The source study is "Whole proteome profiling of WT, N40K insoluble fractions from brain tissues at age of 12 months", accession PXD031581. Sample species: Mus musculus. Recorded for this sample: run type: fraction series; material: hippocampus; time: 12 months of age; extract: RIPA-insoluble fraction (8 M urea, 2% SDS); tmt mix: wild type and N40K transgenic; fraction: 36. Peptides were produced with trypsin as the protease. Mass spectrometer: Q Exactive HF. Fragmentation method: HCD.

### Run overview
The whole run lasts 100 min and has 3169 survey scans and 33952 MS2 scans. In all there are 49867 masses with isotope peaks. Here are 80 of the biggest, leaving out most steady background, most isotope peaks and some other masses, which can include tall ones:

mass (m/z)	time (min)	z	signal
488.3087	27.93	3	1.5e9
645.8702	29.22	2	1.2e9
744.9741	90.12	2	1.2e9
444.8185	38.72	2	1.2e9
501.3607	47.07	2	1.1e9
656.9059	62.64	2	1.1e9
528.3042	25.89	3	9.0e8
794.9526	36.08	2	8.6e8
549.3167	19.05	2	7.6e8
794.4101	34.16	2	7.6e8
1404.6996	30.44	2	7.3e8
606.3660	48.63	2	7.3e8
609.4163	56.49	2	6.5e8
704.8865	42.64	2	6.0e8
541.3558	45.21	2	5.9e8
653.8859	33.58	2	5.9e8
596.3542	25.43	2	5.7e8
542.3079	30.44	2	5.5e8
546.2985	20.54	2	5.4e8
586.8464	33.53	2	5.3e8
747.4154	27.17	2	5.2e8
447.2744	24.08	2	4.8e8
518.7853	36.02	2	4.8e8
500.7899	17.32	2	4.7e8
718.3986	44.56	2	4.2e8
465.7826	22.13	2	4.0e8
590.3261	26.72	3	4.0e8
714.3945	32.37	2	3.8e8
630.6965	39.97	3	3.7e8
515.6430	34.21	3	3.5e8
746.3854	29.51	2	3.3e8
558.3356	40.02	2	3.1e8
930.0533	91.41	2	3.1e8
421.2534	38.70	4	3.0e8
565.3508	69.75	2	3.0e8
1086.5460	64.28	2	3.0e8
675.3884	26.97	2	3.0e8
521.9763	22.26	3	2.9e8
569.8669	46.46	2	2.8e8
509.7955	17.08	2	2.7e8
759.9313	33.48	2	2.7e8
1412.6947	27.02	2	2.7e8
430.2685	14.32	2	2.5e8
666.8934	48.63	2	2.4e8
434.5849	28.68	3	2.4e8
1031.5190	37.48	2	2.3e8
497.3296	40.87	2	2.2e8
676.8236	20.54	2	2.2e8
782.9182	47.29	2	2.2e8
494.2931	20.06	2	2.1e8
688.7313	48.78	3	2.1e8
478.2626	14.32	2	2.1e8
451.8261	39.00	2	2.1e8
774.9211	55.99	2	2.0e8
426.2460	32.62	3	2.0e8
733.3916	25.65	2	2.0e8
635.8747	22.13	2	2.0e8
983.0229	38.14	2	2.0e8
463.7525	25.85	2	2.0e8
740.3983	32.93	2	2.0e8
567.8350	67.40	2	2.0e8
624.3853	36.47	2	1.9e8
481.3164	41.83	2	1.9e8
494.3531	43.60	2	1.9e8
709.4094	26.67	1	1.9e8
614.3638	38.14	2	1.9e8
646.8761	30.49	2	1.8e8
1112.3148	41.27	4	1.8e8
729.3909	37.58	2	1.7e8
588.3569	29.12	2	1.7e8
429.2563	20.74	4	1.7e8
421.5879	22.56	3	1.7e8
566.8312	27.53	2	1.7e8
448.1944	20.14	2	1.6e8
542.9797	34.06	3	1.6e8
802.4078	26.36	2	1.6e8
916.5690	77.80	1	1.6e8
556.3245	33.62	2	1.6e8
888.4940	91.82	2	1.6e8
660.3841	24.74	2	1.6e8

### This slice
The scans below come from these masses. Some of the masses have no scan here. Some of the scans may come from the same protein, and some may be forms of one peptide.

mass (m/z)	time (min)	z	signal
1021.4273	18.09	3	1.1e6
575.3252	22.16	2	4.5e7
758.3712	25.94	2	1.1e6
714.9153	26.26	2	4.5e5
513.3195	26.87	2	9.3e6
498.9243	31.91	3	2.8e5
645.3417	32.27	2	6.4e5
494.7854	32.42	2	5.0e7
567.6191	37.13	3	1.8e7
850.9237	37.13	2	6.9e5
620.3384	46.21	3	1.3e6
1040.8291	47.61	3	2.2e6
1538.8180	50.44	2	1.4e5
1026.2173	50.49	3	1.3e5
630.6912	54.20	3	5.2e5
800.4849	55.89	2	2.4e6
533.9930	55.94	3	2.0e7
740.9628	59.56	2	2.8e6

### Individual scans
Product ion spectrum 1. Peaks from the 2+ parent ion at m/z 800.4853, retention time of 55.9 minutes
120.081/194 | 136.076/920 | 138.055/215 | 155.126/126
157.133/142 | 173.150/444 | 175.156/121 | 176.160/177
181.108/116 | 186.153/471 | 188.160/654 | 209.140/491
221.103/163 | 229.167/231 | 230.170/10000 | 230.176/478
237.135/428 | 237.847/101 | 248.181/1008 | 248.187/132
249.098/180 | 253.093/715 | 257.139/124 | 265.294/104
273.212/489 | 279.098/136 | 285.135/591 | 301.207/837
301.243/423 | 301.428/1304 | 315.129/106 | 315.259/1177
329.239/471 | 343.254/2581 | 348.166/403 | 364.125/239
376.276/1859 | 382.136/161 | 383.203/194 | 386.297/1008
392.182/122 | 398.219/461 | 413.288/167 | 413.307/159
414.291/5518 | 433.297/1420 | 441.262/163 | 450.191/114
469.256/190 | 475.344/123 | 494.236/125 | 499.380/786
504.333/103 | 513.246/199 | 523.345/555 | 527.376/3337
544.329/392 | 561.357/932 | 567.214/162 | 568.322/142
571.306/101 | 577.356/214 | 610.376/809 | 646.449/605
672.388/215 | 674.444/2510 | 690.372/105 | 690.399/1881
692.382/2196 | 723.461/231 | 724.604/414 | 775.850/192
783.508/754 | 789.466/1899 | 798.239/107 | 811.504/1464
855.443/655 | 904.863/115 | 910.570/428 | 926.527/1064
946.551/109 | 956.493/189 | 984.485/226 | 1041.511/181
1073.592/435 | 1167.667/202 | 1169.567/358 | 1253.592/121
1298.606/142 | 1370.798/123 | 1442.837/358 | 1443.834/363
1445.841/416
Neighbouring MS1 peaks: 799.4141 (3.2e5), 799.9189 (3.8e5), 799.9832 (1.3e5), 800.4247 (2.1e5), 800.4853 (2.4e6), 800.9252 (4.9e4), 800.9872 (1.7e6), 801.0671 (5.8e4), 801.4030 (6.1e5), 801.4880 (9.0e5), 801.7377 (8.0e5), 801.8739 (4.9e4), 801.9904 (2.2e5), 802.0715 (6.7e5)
Interpreted peaks: y1 +K[TMT6plex] (376.276); y2 +G (433.297); y3 +Q (561.357); y4 +E (690.399); y5 +V (789.466); y6 +H (926.527); y7 +F (1073.592); b1 +[TMT6plex]-L (343.254); b2 +A (414.291); b3 +L (527.376); b4 +F (674.444); b5 +H (811.504); b6 +V (910.570); b8 +EQ (1167.667); y3-NH3 (544.329); y4-H2O (672.388); a1 (315.259); a2 (386.297); a3 (499.380); a4 (646.449); a5 (783.508); HV-CO internal (209.140); HV internal (237.135); FH-CO internal (257.139); FH internal (285.135); EQG internal (315.129); LFH internal (398.219); ALFH internal (469.256); HVEQ internal (494.236); FHVE internal (513.246); imm F (120.081); intact tag (230.170)
Proposed sequence: [TMT6plex]-LALFHVEQGK[TMT6plex]
How sure: 99%
Close rivals: nothing close
Source protein: Isoaspartyl peptidase/L-asparaginase (Asrgl1, Q8C0M9)
Probable second peptide in the scan: [TMT6plex]-ALYDYEGQEHDELSFK[TMT6plex], 3+, precursor 801.40. Ions: y2 (523.345); b3 (577.356); y3 (610.376); b4 (692.382); y4 (723.461); b5 (855.443); b6 (984.485); b7 (1041.511); b8 (1169.567); b9 (1298.606)

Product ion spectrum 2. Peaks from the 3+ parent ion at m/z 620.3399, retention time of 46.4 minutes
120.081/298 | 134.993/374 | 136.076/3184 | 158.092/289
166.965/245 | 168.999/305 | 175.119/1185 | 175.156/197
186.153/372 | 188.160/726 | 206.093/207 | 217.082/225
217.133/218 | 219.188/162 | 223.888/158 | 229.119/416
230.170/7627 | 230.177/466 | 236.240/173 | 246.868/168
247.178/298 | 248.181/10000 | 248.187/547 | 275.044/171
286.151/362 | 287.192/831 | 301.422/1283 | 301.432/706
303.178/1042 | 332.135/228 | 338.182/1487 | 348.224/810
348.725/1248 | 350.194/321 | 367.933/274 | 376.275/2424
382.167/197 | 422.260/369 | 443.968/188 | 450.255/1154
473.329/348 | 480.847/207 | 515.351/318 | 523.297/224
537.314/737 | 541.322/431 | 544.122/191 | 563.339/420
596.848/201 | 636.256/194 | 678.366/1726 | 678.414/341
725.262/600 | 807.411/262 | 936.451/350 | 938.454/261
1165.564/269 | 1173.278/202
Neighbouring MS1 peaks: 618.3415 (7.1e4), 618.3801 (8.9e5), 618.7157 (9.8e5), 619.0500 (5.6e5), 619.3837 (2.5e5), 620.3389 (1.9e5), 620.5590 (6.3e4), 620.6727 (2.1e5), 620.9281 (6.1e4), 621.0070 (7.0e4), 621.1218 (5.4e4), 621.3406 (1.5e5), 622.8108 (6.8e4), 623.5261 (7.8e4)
Interpreted peaks: y1 +K[TMT6plex] (376.275); y3^2 +YR (348.224); b1 +[TMT6plex]-G (287.192); b2 +Y (450.255); b3 +L (563.339); b4 +D (678.366); b5 +E (807.411); b6 +E (936.451); y2-NH3 (515.351); y3-NH3 (678.414); a2 (422.260); imm Y (136.076); intact tag (230.170)
Proposed sequence: [TMT6plex]-GYLDEELDYRK[TMT6plex]
How sure: 99%
Close rivals: nothing close
Source protein: Janus kinase and microtubule-interacting protein 3 (Jakmip3, Q5DTN8)

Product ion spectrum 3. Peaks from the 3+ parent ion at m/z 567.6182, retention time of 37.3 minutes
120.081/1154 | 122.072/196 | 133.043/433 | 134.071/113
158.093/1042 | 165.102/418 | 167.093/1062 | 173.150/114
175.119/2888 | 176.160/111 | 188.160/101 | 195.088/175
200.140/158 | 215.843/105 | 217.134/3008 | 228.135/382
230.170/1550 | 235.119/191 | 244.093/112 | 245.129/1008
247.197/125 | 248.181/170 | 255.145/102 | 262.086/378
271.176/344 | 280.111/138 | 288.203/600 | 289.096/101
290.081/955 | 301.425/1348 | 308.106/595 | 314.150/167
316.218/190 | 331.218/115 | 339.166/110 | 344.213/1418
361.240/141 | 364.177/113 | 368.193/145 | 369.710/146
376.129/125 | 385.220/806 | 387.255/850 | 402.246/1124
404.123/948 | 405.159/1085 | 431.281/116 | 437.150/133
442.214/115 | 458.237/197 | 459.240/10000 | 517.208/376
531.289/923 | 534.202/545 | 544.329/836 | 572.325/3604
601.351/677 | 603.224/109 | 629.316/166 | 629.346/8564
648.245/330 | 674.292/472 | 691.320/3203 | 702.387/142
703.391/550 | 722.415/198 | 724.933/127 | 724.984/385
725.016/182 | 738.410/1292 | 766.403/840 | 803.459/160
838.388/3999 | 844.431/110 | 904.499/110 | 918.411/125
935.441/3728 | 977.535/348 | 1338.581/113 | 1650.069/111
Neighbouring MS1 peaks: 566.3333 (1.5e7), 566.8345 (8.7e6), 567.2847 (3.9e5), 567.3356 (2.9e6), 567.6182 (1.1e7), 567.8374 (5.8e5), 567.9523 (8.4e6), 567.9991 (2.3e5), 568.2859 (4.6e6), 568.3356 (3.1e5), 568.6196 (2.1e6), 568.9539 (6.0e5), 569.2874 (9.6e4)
Interpreted peaks: y1 +R (175.119); y2 +L (288.203); y3 +N (402.246); y4 +E (531.289); y5 +C[Carbamidomethyl] (691.320); y6 +F (838.388); y7 +P (935.441); b1 +[TMT6plex]-N (344.213); b2 +D (459.240); b3 +L (572.325); b4 +G (629.346); b5 +H (766.403); y1-NH3 (158.093); y2-NH3 (271.176); y3-NH3 (385.220); y5-NH3 (674.292); y7-NH3 (918.411); b2-NH3 (442.214); a1 (316.218); a3 (544.329); a4 (601.351); a5 (738.410); GH-CO internal (167.093); GH internal (195.088); NL-CO internal (200.140); PF-CO internal (217.134); NL internal (228.135); HP internal (235.119); EN internal (244.093); PF internal (245.129); C[Carbamidomethyl]E-CO internal (262.086); FC[Carbamidomethyl]-CO internal (280.111); C[Carbamidomethyl]E internal (290.081); FC[Carbamidomethyl] internal (308.106); C[Carbamidomethyl]EN internal (404.123); PFC[Carbamidomethyl] internal (405.159); FC[Carbamidomethyl]E internal (437.150); C[Carbamidomethyl]ENL internal (517.208); PFC[Carbamidomethyl]E internal (534.202); PFC[Carbamidomethyl]EN internal (648.245); imm F (120.081); imm C(cam) (133.043); intact tag (230.170)
Proposed sequence: [TMT6plex]-NDLGHPFC[Carbamidomethyl]ENLR
How sure: 99%
Close rivals: nothing close
Source protein: Glycogen debranching enzyme (Agl, F8VPN4)

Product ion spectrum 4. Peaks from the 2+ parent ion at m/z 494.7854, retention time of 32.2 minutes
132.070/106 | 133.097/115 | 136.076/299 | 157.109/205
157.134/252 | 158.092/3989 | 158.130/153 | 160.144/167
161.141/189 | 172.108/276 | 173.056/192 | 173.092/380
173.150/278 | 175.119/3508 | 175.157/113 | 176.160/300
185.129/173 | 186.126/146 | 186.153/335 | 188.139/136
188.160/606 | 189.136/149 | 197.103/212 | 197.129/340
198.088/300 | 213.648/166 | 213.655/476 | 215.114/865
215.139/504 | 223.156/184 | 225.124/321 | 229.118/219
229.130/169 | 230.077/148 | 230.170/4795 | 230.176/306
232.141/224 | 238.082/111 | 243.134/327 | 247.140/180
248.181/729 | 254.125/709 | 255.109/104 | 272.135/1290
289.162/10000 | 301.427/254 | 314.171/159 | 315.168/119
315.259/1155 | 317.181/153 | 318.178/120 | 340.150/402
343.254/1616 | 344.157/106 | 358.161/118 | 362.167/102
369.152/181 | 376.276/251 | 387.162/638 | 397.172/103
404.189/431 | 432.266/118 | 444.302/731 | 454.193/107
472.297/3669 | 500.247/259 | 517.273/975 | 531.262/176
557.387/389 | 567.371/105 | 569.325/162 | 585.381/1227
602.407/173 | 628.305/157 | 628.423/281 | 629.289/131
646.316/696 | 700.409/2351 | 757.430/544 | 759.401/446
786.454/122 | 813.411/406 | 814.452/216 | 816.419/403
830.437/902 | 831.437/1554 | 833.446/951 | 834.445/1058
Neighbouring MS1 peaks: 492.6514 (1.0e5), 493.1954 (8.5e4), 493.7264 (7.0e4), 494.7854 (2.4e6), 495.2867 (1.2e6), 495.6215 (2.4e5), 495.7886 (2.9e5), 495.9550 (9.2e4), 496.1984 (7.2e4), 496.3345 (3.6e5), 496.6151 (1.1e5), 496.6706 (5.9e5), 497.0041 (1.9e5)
Interpreted peaks: y1 +R (175.119); y2 +G (232.141); y3 +G (289.162); y4 +D (404.189); y5 +L (517.273); y6 +E (646.316); b1 +[TMT6plex]-L (343.254); b2 +E (472.297); b3 +L (585.381); b4 +D (700.409); b5 +G (757.430); b6 +G (814.452); y1-H2O (157.109); y1-NH3 (158.092); y2-NH3 (215.114); y3-NH3 (272.135); y4-NH3 (387.162); y5-NH3 (500.247); y6-H2O (628.305); y6-NH3 (629.289); b3-H2O (567.371); a1 (315.259); a2 (444.302); a3 (557.387); a6 (786.454); DG internal (173.056); EL-CO internal (215.139); EL-H2O internal (225.124); LD internal (229.118); DGG internal (230.077); EL internal (243.134); ELD-H2O internal (340.150); ELD internal (358.161); intact tag (230.170)
Proposed sequence: [TMT6plex]-LELDGGR
How sure: 99%
Close rivals: nothing close
Source protein: Neurexin-3 (Nrxn3, Q6P9K9)

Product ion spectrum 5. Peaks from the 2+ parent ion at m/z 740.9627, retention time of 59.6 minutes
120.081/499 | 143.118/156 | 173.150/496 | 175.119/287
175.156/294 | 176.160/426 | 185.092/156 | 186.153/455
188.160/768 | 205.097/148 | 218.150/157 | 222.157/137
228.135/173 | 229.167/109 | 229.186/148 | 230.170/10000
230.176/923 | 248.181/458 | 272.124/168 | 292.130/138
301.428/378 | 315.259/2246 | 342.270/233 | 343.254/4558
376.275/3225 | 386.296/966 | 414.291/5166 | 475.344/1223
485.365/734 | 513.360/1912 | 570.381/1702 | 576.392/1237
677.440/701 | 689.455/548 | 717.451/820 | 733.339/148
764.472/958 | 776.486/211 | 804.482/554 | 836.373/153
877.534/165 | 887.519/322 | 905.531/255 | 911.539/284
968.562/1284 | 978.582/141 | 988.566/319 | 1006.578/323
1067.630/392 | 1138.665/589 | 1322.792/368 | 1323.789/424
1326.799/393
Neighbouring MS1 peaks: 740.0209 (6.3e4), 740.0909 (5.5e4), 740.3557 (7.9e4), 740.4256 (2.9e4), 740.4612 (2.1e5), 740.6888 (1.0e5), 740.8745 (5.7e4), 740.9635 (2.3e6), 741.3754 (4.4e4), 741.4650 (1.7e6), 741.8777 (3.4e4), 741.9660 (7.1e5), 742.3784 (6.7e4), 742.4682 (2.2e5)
Interpreted peaks: y1 +K[TMT6plex] (376.275); y2 +V (475.344); y3 +T (576.392); y4 +T (677.440); y5 +S (764.472); y6 +F (911.539); y7 +G (968.562); y8 +V (1067.630); y9 +A (1138.665); b1 +[TMT6plex]-L (343.254); b2 +A (414.291); b3 +V (513.360); b4 +G (570.381); b5 +F (717.451); b6 +S (804.482); b7 +T (905.531); b8 +T (1006.578); b7-H2O (887.519); b8-H2O (988.566); a1 (315.259); a2 (386.296); a3 (485.365); a5 (689.455); a6 (776.486); a7 (877.534); a8 (978.582); GF internal (205.097); AVG internal (228.135); GFS internal (292.130); imm F (120.081); intact tag (230.170)
Proposed sequence: [TMT6plex]-LAVGFSTTVK[TMT6plex]
How sure: 99%
Close rivals: nothing close
Source protein: Neurexin-3 (Nrxn3, Q6P9K9)

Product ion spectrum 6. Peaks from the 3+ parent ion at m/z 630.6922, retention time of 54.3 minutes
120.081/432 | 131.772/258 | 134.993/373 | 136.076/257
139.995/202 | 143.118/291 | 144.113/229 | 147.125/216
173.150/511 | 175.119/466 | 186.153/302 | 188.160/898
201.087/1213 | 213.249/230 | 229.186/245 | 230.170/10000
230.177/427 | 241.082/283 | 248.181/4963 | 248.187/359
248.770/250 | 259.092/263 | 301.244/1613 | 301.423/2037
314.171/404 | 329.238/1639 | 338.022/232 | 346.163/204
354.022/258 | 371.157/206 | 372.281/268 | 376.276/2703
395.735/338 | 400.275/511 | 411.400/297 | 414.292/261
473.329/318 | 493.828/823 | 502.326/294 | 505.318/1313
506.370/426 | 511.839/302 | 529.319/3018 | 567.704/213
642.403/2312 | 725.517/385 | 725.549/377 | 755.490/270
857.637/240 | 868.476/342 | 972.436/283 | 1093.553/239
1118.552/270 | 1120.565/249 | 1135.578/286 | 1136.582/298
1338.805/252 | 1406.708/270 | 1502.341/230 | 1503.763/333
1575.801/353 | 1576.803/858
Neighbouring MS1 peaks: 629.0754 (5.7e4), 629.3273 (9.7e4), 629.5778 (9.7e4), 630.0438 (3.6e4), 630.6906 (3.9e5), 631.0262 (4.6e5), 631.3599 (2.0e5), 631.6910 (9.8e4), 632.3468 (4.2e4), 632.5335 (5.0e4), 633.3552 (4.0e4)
Interpreted peaks: y1 +K[TMT6plex] (376.276); y2 +E (505.318); y4^2 +ER (395.735); y7 +SEE (1135.578); b1 +[TMT6plex]-V (329.238); b2 +A (400.275); b3 +E (529.319); b4 +L (642.403); b5 +L (755.490); y7-NH3 (1118.552); a1 (301.244); a2 (372.281); AEL internal (314.171); intact tag (230.170); y7 13C (1136.582)
Proposed sequence: [TMT6plex]-VAELLSEEEREK[TMT6plex]
How sure: 99%
Close rivals: nothing close
Source protein: Janus kinase and microtubule-interacting protein 3 (Jakmip3, Q5DTN8)

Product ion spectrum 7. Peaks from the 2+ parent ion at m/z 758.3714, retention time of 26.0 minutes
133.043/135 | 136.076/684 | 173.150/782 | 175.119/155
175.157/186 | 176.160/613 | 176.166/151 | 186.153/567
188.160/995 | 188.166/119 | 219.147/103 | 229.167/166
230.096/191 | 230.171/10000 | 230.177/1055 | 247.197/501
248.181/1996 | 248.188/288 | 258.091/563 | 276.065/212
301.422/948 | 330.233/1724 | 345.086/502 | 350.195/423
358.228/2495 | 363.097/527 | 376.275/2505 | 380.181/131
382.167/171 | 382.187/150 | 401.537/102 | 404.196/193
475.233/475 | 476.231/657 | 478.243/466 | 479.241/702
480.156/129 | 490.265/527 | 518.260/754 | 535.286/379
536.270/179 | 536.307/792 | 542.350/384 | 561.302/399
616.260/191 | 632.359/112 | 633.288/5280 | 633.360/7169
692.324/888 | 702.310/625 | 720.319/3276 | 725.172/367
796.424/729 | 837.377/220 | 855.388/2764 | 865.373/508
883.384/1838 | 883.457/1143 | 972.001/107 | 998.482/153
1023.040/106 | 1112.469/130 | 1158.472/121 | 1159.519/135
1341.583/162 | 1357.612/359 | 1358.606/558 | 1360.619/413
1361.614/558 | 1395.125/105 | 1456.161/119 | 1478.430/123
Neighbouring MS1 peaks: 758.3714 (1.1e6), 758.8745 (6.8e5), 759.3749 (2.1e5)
Interpreted peaks: y1 +K[TMT6plex] (376.275); y2 +C[Carbamidomethyl] (536.307); y3 +P (633.360); y4 +Y (796.424); y5 +S (883.457); y6 +D (998.482); b1 +[TMT6plex]-Q (358.228); b2 +C[Carbamidomethyl] (518.260); b3 +D (633.288); b4 +S (720.319); b5 +Y (883.384); b3-NH3 (616.260); b4-H2O (702.310); b5-H2O (865.373); a1 (330.233); a2 (490.265); a4 (692.324); a5 (855.388); PC[Carbamidomethyl]-CO internal (230.096); PC[Carbamidomethyl] internal (258.091); C[Carbamidomethyl]D internal (276.065); C[Carbamidomethyl]DS-H2O internal (345.086); C[Carbamidomethyl]DS internal (363.097); imm C(cam) (133.043); imm Y (136.076); intact tag (230.171)
Proposed sequence: [TMT6plex]-QC[Carbamidomethyl]DSYPC[Carbamidomethyl]K[TMT6plex]
How sure: 99%
Close rivals: nothing close
Source protein: Neurexin-3 (Nrxn3, Q6P9K9)

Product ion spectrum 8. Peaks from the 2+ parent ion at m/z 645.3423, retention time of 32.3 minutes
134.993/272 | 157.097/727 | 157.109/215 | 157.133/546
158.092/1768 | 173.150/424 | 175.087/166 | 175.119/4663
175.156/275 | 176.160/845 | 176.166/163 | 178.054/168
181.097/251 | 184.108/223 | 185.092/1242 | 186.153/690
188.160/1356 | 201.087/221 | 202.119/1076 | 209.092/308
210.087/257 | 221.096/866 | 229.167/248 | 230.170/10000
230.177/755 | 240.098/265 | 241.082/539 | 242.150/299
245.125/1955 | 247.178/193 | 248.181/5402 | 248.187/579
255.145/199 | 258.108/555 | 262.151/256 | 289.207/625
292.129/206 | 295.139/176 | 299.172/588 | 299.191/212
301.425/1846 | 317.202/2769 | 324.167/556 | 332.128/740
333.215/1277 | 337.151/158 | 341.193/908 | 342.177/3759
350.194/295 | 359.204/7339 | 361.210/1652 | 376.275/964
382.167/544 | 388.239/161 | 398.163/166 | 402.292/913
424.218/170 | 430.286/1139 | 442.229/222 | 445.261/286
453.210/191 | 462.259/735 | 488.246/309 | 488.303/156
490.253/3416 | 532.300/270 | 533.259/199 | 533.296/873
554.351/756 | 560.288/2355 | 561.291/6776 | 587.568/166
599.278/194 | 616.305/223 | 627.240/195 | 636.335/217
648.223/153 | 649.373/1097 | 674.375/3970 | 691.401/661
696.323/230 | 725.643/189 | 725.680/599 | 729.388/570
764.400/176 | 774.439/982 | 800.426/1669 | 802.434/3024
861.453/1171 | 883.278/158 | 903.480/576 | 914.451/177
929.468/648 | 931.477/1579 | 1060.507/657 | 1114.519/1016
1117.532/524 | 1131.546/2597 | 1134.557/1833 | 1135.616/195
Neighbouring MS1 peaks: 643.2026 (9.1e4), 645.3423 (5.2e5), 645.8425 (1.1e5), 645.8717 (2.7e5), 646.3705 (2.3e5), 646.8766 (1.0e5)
Interpreted peaks: y1 +R (175.119); y2 +S (262.151); y3 +P (359.204); y4 +E (488.246); y5 +Q (616.305); y6 +L (729.388); y7 +A (800.426); y8 +E (929.468); b1 +[TMT6plex]-M (361.210); b2 +E (490.253); b3 +A (561.291); b4 +L (674.375); b5 +Q (802.434); b6 +E (931.477); y1-H2O (157.109); y1-NH3 (158.092); y2-NH3 (245.125); y3-H2O (341.193); y3-NH3 (342.177); y5-NH3 (599.278); b6-NH3 (914.451); a1 (333.215); a2 (462.259); a3 (533.296); a5 (774.439); a6 (903.480); precursor-H2O^2 (636.335); PS-CO internal (157.097); PS internal (185.092); EA internal (201.087); QE-H2O internal (240.098); LQ internal (242.150); QE internal (258.108); EALQ internal (442.229); intact tag (230.170)
Proposed sequence: [TMT6plex]-MEALQEPSR
How sure: 99%
Close rivals: nothing close
Source protein: Uncharacterized protein KIAA0232 (Kiaa0232, Q80U59)

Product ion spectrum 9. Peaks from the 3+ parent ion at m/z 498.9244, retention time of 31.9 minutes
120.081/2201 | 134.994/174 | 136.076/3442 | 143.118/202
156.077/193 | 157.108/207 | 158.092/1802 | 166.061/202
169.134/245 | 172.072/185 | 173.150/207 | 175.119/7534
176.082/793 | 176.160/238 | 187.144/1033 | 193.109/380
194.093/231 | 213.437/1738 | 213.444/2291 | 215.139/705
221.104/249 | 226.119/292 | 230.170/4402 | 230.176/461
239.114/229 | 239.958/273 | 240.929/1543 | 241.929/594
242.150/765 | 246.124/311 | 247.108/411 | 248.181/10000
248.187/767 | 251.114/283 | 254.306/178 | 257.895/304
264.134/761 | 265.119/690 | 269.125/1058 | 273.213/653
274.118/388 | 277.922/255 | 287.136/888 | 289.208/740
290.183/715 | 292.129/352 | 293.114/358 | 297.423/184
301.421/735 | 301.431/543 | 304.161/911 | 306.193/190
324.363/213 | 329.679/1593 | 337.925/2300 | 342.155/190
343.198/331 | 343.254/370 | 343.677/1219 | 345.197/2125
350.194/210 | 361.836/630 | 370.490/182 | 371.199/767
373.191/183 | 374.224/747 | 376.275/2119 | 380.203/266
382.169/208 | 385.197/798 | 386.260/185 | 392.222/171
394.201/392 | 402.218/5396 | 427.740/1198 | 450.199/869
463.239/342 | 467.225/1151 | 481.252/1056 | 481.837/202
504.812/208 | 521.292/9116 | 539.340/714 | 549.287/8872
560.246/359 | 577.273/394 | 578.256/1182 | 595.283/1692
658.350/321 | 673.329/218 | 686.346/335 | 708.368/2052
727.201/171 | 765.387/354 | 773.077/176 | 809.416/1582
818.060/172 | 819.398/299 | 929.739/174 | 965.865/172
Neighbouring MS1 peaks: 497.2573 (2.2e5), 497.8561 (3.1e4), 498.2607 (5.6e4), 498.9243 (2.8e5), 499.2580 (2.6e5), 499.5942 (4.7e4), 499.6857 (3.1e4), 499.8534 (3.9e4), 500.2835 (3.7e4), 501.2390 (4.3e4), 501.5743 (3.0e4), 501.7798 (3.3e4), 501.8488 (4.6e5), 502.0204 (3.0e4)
Interpreted peaks: y1 +R (175.119); y2 +Q[Deamidated] (304.161); y3 +Y (467.225); y4 +Q (595.283); y5 +L (708.368); y6 +T (809.416); b1 +[TMT6plex]-D (345.197); b2 +G (402.218); b3 +F (549.287); b4 +H (686.346); b4^2 (343.677); b5^2 +T (394.201); y1-H2O (157.108); y1-NH3 (158.092); y2-NH3 (287.136); y3-NH3 (450.199); y4-H2O (577.273); y4-NH3 (578.256); b5-H2O^2 (385.197); a2 (374.224); a3 (521.292); a4 (658.350); TL-CO internal (187.144); TL internal (215.139); HT-H2O internal (221.104); HT internal (239.114); LQ internal (242.150); QY-CO internal (264.134); YQ[Deamidated]-CO internal (265.119); QY internal (292.129); YQ[Deamidated] internal (293.114); GFH internal (342.155); TLQ internal (343.198); imm F (120.081); imm Y (136.076); intact tag (230.170)
Proposed sequence: [TMT6plex]-DGFHTLQYQ[Deamidated]R
How sure: 99%
Close rivals: nothing close
Source protein: Disks large-associated protein 2 (Dlgap2, Q8BJ42)

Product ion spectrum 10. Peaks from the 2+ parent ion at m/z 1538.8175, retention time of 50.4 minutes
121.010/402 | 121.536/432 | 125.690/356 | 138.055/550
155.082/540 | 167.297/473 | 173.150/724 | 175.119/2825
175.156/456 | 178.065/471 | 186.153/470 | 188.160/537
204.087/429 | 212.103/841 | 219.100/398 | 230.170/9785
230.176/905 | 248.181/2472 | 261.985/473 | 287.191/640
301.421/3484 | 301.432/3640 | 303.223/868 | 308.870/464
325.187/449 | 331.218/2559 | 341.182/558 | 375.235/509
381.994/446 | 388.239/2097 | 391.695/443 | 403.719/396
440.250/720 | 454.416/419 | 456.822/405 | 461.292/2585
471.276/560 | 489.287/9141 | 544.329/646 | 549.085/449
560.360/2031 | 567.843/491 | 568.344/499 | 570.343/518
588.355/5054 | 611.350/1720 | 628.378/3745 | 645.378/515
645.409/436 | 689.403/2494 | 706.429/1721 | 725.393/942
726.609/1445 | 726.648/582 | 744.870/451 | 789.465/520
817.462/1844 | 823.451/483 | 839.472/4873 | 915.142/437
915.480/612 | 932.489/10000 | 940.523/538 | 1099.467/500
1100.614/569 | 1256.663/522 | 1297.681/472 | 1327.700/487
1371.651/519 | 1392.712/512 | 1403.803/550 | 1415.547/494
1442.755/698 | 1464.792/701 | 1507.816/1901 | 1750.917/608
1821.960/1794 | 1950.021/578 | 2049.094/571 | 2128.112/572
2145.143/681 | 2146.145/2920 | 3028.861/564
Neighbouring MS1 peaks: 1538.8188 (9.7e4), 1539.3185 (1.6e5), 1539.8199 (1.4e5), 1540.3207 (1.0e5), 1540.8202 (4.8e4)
Interpreted peaks: y1 +R (175.119); y3 +SL (375.235); y6 +PGV (628.378); y8 +PN (839.472); y9 +T (940.523); y12 +TQQ (1297.681); y14 +PL (1507.816); y20 (2145.143); b1 +[TMT6plex]-T (331.218); b2 +G (388.239); b3 +T (489.287); b4 +V (588.355); b5 +T (689.403); b6 +Q (817.462); b7 +D (932.489); b10 +PVQ (1256.663); b11 +A (1327.700); y6-NH3 (611.350); y7-NH3 (725.393); y20-NH3 (2128.112); b3-H2O (471.276); b4-H2O (570.343); a1 (303.223); a3 (461.292); a4 (560.360); a6 (789.465); PG internal (155.082); PN internal (212.103); PVQ internal (325.187); PGVS internal (341.182); QPLT internal (440.250); intact tag (230.170)
Proposed sequence: [TMT6plex]-TGTVTQDPVQANQPLTQQTPNPGVSLR
How sure: 99%
Close rivals: nothing close
Source protein: Katanin p80 WD40 repeat-containing subunit B1 (Katnb1, Q8BG40)

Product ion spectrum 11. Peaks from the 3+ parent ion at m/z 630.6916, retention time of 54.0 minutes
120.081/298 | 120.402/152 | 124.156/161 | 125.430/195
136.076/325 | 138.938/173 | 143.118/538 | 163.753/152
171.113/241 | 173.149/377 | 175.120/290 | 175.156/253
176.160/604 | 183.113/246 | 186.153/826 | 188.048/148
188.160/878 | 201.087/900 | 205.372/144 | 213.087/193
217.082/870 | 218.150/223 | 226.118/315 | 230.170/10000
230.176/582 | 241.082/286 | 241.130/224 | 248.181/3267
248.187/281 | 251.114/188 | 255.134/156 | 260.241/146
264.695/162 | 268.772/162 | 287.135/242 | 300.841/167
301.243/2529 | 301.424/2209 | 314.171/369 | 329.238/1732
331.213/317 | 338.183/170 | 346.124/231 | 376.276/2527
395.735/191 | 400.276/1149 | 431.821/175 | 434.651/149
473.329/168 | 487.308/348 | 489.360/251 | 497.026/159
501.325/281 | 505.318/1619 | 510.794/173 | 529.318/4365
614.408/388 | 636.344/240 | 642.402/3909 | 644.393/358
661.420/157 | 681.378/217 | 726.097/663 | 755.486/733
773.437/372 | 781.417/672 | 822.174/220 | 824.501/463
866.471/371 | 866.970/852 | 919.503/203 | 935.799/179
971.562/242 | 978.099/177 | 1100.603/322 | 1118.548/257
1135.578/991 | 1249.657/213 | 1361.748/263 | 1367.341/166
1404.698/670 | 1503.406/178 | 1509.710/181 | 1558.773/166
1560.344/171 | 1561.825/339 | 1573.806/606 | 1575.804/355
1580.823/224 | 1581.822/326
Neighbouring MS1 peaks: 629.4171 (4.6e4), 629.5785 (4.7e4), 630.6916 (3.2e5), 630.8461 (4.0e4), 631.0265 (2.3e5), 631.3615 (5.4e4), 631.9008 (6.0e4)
Same precursor as scan 6 and at about the same time. Shared peaks include scan 6's b2, b3, b4, b5, y1, y2, y4^2 and y7.
Interpreted peaks: y1 +K[TMT6plex] (376.276); y2 +E (505.318); y3 +R (661.420); y3^2 (331.213); y4^2 +E (395.735); y5 +E (919.503); y7 +SE (1135.578); y9 +LL (1361.748); y9^2 (681.378); y11 +AE (1561.825); y11^2 (781.417); b1 +[TMT6plex]-V (329.238); b2 +A (400.276); b3 +E (529.318); b4 +L (642.402); b5 +L (755.486); b7 +SE (971.562); b8 +E (1100.603); y2-H2O (487.308); y3-NH3 (644.393); y4-NH3 (773.437); y7-NH3 (1118.548); b6-H2O (824.501); a1 (301.243); a3 (501.325); a4 (614.408); AE internal (201.087); SE internal (217.082); AEL internal (314.171); SEE internal (346.124); intact tag (230.170)
Proposed sequence: [TMT6plex]-VAELLSEEEREK[TMT6plex]
How sure: 99%
Close rivals: nothing close
Source protein: Janus kinase and microtubule-interacting protein 3 (Jakmip3, Q5DTN8)

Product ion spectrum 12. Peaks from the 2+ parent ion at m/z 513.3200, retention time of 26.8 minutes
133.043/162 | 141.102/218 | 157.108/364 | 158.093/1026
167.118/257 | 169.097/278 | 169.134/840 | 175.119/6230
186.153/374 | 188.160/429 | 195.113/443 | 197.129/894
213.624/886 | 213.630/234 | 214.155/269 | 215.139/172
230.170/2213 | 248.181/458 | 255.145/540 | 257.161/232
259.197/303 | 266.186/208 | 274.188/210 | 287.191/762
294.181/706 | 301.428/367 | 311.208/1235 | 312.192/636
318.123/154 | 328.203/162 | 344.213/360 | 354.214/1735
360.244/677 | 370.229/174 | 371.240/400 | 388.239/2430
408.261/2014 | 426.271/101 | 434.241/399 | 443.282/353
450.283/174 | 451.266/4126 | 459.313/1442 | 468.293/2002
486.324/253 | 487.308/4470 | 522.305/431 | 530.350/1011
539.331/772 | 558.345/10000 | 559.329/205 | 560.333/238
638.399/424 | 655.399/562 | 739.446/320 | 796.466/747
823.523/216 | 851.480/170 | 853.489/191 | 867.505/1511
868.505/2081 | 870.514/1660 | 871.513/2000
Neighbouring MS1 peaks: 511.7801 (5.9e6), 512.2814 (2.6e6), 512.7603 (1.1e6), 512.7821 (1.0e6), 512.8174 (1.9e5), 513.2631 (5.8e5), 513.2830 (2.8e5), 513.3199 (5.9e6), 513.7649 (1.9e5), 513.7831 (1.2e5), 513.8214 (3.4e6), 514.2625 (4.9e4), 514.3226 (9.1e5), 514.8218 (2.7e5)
Interpreted peaks: y1 +R (175.119); y2 +V (274.188); y3 +P (371.240); y4 +P (468.293); y5 +A (539.331); y6 +V (638.399); y7 +T (739.446); y7^2 (370.229); b1 +[TMT6plex]-G (287.191); b2 +T (388.239); b3 +V (487.308); b4 +A (558.345); b5 +P (655.399); y1-H2O (157.108); y1-NH3 (158.093); y2-NH3 (257.161); y3-NH3 (354.214); y4-H2O (450.283); y4-NH3 (451.266); y5-NH3 (522.305); a1 (259.197); a2 (360.244); a3 (459.313); a4 (530.350); AP-CO internal (141.102); PP-CO internal (167.118); AP internal (169.097); PV-CO internal (169.134); PP internal (195.113); PV internal (197.129); PPV internal (294.181); intact tag (230.170)
Proposed sequence: [TMT6plex]-GTVAPPVR
How sure: 99%
Close rivals: nothing close
Source protein: Isoaspartyl peptidase/L-asparaginase (Asrgl1, Q8C0M9)

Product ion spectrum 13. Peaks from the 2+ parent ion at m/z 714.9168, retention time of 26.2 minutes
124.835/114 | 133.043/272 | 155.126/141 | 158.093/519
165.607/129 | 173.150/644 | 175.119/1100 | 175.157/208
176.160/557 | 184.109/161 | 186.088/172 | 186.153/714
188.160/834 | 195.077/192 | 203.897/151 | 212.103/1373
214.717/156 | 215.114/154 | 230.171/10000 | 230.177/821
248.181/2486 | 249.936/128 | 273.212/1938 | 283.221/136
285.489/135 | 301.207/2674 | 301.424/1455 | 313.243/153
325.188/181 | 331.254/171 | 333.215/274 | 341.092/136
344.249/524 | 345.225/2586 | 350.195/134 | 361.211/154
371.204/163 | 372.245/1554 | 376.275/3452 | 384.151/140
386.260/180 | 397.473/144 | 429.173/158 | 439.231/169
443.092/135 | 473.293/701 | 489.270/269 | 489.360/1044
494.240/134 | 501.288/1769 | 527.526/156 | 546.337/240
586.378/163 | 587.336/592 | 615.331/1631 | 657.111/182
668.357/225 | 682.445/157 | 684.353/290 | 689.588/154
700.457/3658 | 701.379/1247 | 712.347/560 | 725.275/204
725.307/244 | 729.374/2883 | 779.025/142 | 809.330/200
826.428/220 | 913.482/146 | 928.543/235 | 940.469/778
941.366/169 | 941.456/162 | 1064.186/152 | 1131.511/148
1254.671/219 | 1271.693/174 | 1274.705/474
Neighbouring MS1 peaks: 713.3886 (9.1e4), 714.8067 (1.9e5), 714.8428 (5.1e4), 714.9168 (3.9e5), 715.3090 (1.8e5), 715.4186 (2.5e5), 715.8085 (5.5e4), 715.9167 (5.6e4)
Interpreted peaks: y1 +K[TMT6plex] (376.275); y2 +I (489.360); y4 +PN (700.457); y6 +NN (928.543); b1 +[TMT6plex]-A (301.207); b2 +A (372.245); b3 +E (501.288); b4 +N (615.331); b5 +N (729.374); b6 +P (826.428); b7 +N (940.469); y3-NH3 (586.378); y4-H2O (682.445); b5-NH3 (712.347); a1 (273.212); a2 (344.249); a3 (473.293); a4 (587.336); a5 (701.379); NP-CO internal (184.109); NP internal (212.103); PNI internal (325.188); AENN internal (429.173); NPNI internal (439.231); intact tag (230.171)
Proposed sequence: [TMT6plex]-AAENNPNIK[TMT6plex]
How sure: 99%
Close rivals: nothing close
Source protein: Neurexin-3 (Nrxn3, Q6P9K9)

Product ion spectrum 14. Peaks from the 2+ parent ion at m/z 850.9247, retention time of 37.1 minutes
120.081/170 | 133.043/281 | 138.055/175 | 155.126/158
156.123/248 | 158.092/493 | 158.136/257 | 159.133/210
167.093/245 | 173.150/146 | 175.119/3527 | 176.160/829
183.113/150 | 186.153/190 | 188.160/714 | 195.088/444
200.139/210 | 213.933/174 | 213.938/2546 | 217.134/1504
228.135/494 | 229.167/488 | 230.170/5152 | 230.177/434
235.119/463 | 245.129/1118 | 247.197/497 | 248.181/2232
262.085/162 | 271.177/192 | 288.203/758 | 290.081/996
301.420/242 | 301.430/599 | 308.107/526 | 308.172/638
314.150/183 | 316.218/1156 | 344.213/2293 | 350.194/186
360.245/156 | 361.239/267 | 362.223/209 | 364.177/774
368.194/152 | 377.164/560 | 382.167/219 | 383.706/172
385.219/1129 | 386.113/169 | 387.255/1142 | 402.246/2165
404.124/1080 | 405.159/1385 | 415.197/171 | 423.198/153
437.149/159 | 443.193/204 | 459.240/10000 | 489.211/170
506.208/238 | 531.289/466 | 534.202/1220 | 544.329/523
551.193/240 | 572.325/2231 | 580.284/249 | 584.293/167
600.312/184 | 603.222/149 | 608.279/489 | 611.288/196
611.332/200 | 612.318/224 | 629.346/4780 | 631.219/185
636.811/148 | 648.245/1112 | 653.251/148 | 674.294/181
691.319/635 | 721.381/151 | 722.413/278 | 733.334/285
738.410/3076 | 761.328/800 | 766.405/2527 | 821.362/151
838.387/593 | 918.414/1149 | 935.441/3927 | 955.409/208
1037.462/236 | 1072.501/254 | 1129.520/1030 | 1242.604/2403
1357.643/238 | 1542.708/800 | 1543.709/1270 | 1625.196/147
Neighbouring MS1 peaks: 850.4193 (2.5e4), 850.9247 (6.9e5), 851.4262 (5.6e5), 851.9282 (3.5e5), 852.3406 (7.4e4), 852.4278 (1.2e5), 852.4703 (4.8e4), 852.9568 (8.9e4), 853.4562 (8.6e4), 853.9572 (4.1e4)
The same neutral mass as scan 3, in a different charge state and at about the same time. Recurring here: that scan's b5, y1, y2, y3, y4, y5, y6 and y7.
Interpreted peaks: y1 +R (175.119); y2 +L (288.203); y3 +N (402.246); y4 +E (531.289); y5 +C[Carbamidomethyl] (691.319); y6 +F (838.387); y7 +P (935.441); y8 +H (1072.501); y9 +G (1129.520); y10 +L (1242.604); y11 +D (1357.643); b1 +[TMT6plex]-N (344.213); b2 +D (459.240); b3 +L (572.325); b4 +G (629.346); b5 +H (766.405); y1-NH3 (158.092); y2-NH3 (271.177); y3-NH3 (385.219); y5-NH3 (674.294); y6-NH3 (821.362); y7-NH3 (918.414); b4-H2O (611.332); b4-NH3 (612.318); a1 (316.218); a3 (544.329); a5 (738.410); GH-CO internal (167.093); GH internal (195.088); NL-CO internal (200.139); PF-CO internal (217.134); NL internal (228.135); HP internal (235.119); PF internal (245.129); C[Carbamidomethyl]E-CO internal (262.085); C[Carbamidomethyl]E internal (290.081); FC[Carbamidomethyl] internal (308.107); LGH internal (308.172); C[Carbamidomethyl]EN-H2O internal (386.113); C[Carbamidomethyl]EN internal (404.124); PFC[Carbamidomethyl] internal (405.159); DLGH internal (423.198); FC[Carbamidomethyl]E internal (437.149); PFC[Carbamidomethyl]E internal (534.202); FC[Carbamidomethyl]EN internal (551.193); PFC[Carbamidomethyl]EN internal (648.245); PFC[Carbamidomethyl]ENL internal (761.328); imm F (120.081); imm C(cam) (133.043); intact tag (230.170)
Proposed sequence: [TMT6plex]-NDLGHPFC[Carbamidomethyl]ENLR
How sure: 99%
Close rivals: nothing close
Source protein: Glycogen debranching enzyme (Agl, F8VPN4)

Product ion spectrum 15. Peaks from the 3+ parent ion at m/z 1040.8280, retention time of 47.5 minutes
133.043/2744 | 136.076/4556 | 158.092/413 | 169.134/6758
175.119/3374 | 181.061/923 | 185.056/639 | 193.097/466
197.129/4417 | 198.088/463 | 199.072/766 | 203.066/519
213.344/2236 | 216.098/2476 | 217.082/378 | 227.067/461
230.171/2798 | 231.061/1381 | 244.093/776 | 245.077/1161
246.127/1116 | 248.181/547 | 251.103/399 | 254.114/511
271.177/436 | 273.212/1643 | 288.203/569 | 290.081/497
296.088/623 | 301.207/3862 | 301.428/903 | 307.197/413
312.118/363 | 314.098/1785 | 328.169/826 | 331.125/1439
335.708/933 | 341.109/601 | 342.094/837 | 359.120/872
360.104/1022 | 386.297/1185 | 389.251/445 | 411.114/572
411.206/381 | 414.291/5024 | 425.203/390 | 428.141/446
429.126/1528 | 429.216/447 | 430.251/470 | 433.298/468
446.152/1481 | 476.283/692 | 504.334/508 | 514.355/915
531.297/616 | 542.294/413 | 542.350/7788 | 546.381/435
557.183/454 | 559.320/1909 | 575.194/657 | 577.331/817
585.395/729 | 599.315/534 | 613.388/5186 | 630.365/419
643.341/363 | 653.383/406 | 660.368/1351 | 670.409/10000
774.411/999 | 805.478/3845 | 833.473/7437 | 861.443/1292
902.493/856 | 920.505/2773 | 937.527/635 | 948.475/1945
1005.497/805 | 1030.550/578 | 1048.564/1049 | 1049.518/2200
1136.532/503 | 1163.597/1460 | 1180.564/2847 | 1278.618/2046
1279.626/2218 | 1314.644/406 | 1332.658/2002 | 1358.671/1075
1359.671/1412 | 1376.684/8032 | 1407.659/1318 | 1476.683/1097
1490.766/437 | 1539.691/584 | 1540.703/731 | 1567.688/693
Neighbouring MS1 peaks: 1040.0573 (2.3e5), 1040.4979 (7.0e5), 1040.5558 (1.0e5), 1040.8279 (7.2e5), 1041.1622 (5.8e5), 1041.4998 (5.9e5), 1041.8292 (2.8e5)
Interpreted peaks: y1 +R (175.119); y2 +I (288.203); y3 +T (389.251); y4 +S (476.283); y5 +T (577.331); b1 +[TMT6plex]-A (301.207); b2 +I (414.291); b3 +Q (542.350); b4 +A (613.388); b5 +G (670.409); b6 +Y (833.473); b7 +S (920.505); b8 +Q (1048.564); b9 +D (1163.597); b10 +D (1278.618); b11 +E (1407.659); b12 +C[Carbamidomethyl] (1567.688); y1-NH3 (158.092); y2-NH3 (271.177); y5-H2O (559.320); y11-CH4SO (1180.564); y12-CH4SO (1279.626); y13-CH4SO (1376.684); b5-NH3 (653.383); b7-H2O (902.493); b8-H2O (1030.550); a1 (273.212); a2 (386.297); a3 (514.355); a4 (585.395); a6 (805.478); a12 (1539.691); PV-CO internal (169.134); PV internal (197.129); SQ-H2O internal (198.088); DD-CO internal (203.066); SQ internal (216.098); DE-CO internal (217.082); DE-H2O internal (227.067); DD internal (231.061); QD internal (244.093); DE internal (245.077); YS internal (251.103); EC[Carbamidomethyl] internal (290.081); SQD internal (331.125); DDE-H2O internal (342.094); QDD internal (359.120); DDE internal (360.104); SQDD internal (446.152); imm C(cam) (133.043); imm Y (136.076); intact tag (230.171); a12 13C (1540.703)
Proposed sequence: [TMT6plex]-AIQAGYSQDDEC[Carbamidomethyl]IPVM[Oxidation]TSSNMTSTIR
How sure: 65%
Close rivals: [TMT6plex]-AIQAGYSQDDEC[Carbamidomethyl]IPVMTSSNM[Oxidation]TSTIR (35%)
Too few site-determining ions to place the modification firmly.
Source protein: Disks large-associated protein 2 (Dlgap2, Q8BJ42)

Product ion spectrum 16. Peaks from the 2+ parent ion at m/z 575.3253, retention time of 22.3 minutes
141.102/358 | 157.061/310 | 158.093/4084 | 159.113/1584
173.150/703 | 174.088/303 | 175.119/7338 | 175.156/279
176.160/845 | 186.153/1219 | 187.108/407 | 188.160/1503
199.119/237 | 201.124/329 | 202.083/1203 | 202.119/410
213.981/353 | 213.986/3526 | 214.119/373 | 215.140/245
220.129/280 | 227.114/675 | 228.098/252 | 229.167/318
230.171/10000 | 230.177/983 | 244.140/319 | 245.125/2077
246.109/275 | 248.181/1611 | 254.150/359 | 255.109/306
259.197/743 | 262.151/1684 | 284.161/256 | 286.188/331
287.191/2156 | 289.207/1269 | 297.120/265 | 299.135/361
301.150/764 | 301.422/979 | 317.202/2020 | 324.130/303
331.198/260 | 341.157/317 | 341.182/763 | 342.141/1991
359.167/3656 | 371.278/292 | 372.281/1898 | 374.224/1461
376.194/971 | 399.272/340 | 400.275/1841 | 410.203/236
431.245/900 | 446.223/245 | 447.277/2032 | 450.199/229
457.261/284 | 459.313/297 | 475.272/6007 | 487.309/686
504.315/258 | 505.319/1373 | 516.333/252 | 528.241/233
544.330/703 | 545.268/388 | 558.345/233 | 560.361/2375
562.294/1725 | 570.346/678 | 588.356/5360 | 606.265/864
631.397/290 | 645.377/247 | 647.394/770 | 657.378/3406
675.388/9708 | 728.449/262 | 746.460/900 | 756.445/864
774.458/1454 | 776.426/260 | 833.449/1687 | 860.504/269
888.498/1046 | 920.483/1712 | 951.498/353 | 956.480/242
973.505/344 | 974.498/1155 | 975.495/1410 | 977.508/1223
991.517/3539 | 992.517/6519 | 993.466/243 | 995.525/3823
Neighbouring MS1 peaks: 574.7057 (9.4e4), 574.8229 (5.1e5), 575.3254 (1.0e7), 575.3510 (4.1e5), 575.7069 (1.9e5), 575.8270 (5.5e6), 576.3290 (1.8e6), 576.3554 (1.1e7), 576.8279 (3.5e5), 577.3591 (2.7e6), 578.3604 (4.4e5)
Interpreted peaks: y1 +R (175.119); y2 +S (262.151); y3 +N (376.194); y5 +SV (562.294); y7 +TI (776.426); y8 +G (833.449); b1 +[TMT6plex]-S (317.202); b2 +G (374.224); b3 +T (475.272); b4 +I (588.356); b5 +S (675.388); b6 +V (774.458); b7 +N (888.498); y1-NH3 (158.093); y2-H2O (244.140); y2-NH3 (245.125); y3-NH3 (359.167); y5-NH3 (545.268); b3-H2O (457.261); b4-H2O (570.346); b5-H2O (657.378); b6-H2O (756.445); a1 (289.207); a3 (447.277); a4 (560.361); a5 (647.394); a6 (746.460); a7 (860.504); SV-CO internal (159.113); NS-CO internal (174.088); SV internal (187.108); IS internal (201.124); NS internal (202.083); VN internal (214.119); TI internal (215.140); SVN internal (301.150); intact tag (230.171)
Proposed sequence: [TMT6plex]-SGTISVNSR
How sure: 99%
Close rivals: nothing close
Source protein: Neurexin-3 (Nrxn3, Q6P9K9)

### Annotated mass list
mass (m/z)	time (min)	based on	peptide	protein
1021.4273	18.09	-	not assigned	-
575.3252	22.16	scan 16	[TMT6plex]-SGTISVNSR	Nrxn3
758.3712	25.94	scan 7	[TMT6plex]-QC[Carbamidomethyl]DSYPC[Carbamidomethyl]K[TMT6plex]	Nrxn3
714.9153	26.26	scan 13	[TMT6plex]-AAENNPNIK[TMT6plex]	Nrxn3
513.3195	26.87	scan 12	[TMT6plex]-GTVAPPVR	Asrgl1
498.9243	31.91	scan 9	[TMT6plex]-DGFHTLQYQ[Deamidated]R	Dlgap2
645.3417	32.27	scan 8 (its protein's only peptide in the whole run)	[TMT6plex]-MEALQEPSR	Kiaa0232 (rests on one peptide)
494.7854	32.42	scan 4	[TMT6plex]-LELDGGR	Nrxn3
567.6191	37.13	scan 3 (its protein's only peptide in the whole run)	[TMT6plex]-NDLGHPFC[Carbamidomethyl]ENLR	Agl (rests on one peptide)
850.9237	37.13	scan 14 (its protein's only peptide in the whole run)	[TMT6plex]-NDLGHPFC[Carbamidomethyl]ENLR	Agl (rests on one peptide)
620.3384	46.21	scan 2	[TMT6plex]-GYLDEELDYRK[TMT6plex]	Jakmip3
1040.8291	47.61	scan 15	[TMT6plex]-AIQAGYSQDDEC[Carbamidomethyl]IPVM[Oxidation]TSSNMTSTIR (site uncertain)	Dlgap2
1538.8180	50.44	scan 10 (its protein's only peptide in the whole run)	[TMT6plex]-TGTVTQDPVQANQPLTQQTPNPGVSLR	Katnb1 (rests on one peptide)
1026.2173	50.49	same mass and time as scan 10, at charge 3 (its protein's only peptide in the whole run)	[TMT6plex]-TGTVTQDPVQANQPLTQQTPNPGVSLR	Katnb1 (rests on one peptide)
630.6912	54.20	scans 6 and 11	[TMT6plex]-VAELLSEEEREK[TMT6plex]	Jakmip3
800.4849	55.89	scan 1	[TMT6plex]-LALFHVEQGK[TMT6plex]	Asrgl1
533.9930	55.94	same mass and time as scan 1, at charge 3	[TMT6plex]-LALFHVEQGK[TMT6plex]	Asrgl1
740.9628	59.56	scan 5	[TMT6plex]-LAVGFSTTVK[TMT6plex]	Nrxn3

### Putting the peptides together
- Scans 1 and 12: 2 peptides of Isoaspartyl peptidase/L-asparaginase (Asrgl1, Q8C0M9). These scans cover residues 6-13 and 250-259 of its 326 residues.
- Scans 2, 6 and 11: 2 peptides of Janus kinase and microtubule-interacting protein 3 (Jakmip3, Q5DTN8). These scans cover residues 720-730 and 759-770 of its 844 residues.
- Scans 4, 5, 7, 13 and 16: 5 peptides of Neurexin-3 (Nrxn3, Q6P9K9). These scans cover residues 553-561, 646-653, 736-742, 1118-1127 and 1277-1285 of its 1571 residues.
- Scans 9 and 15: 2 peptides of Disks large-associated protein 2 (Dlgap2, Q8BJ42). These scans cover residues 208-217 and 578-603 of its 1059 residues.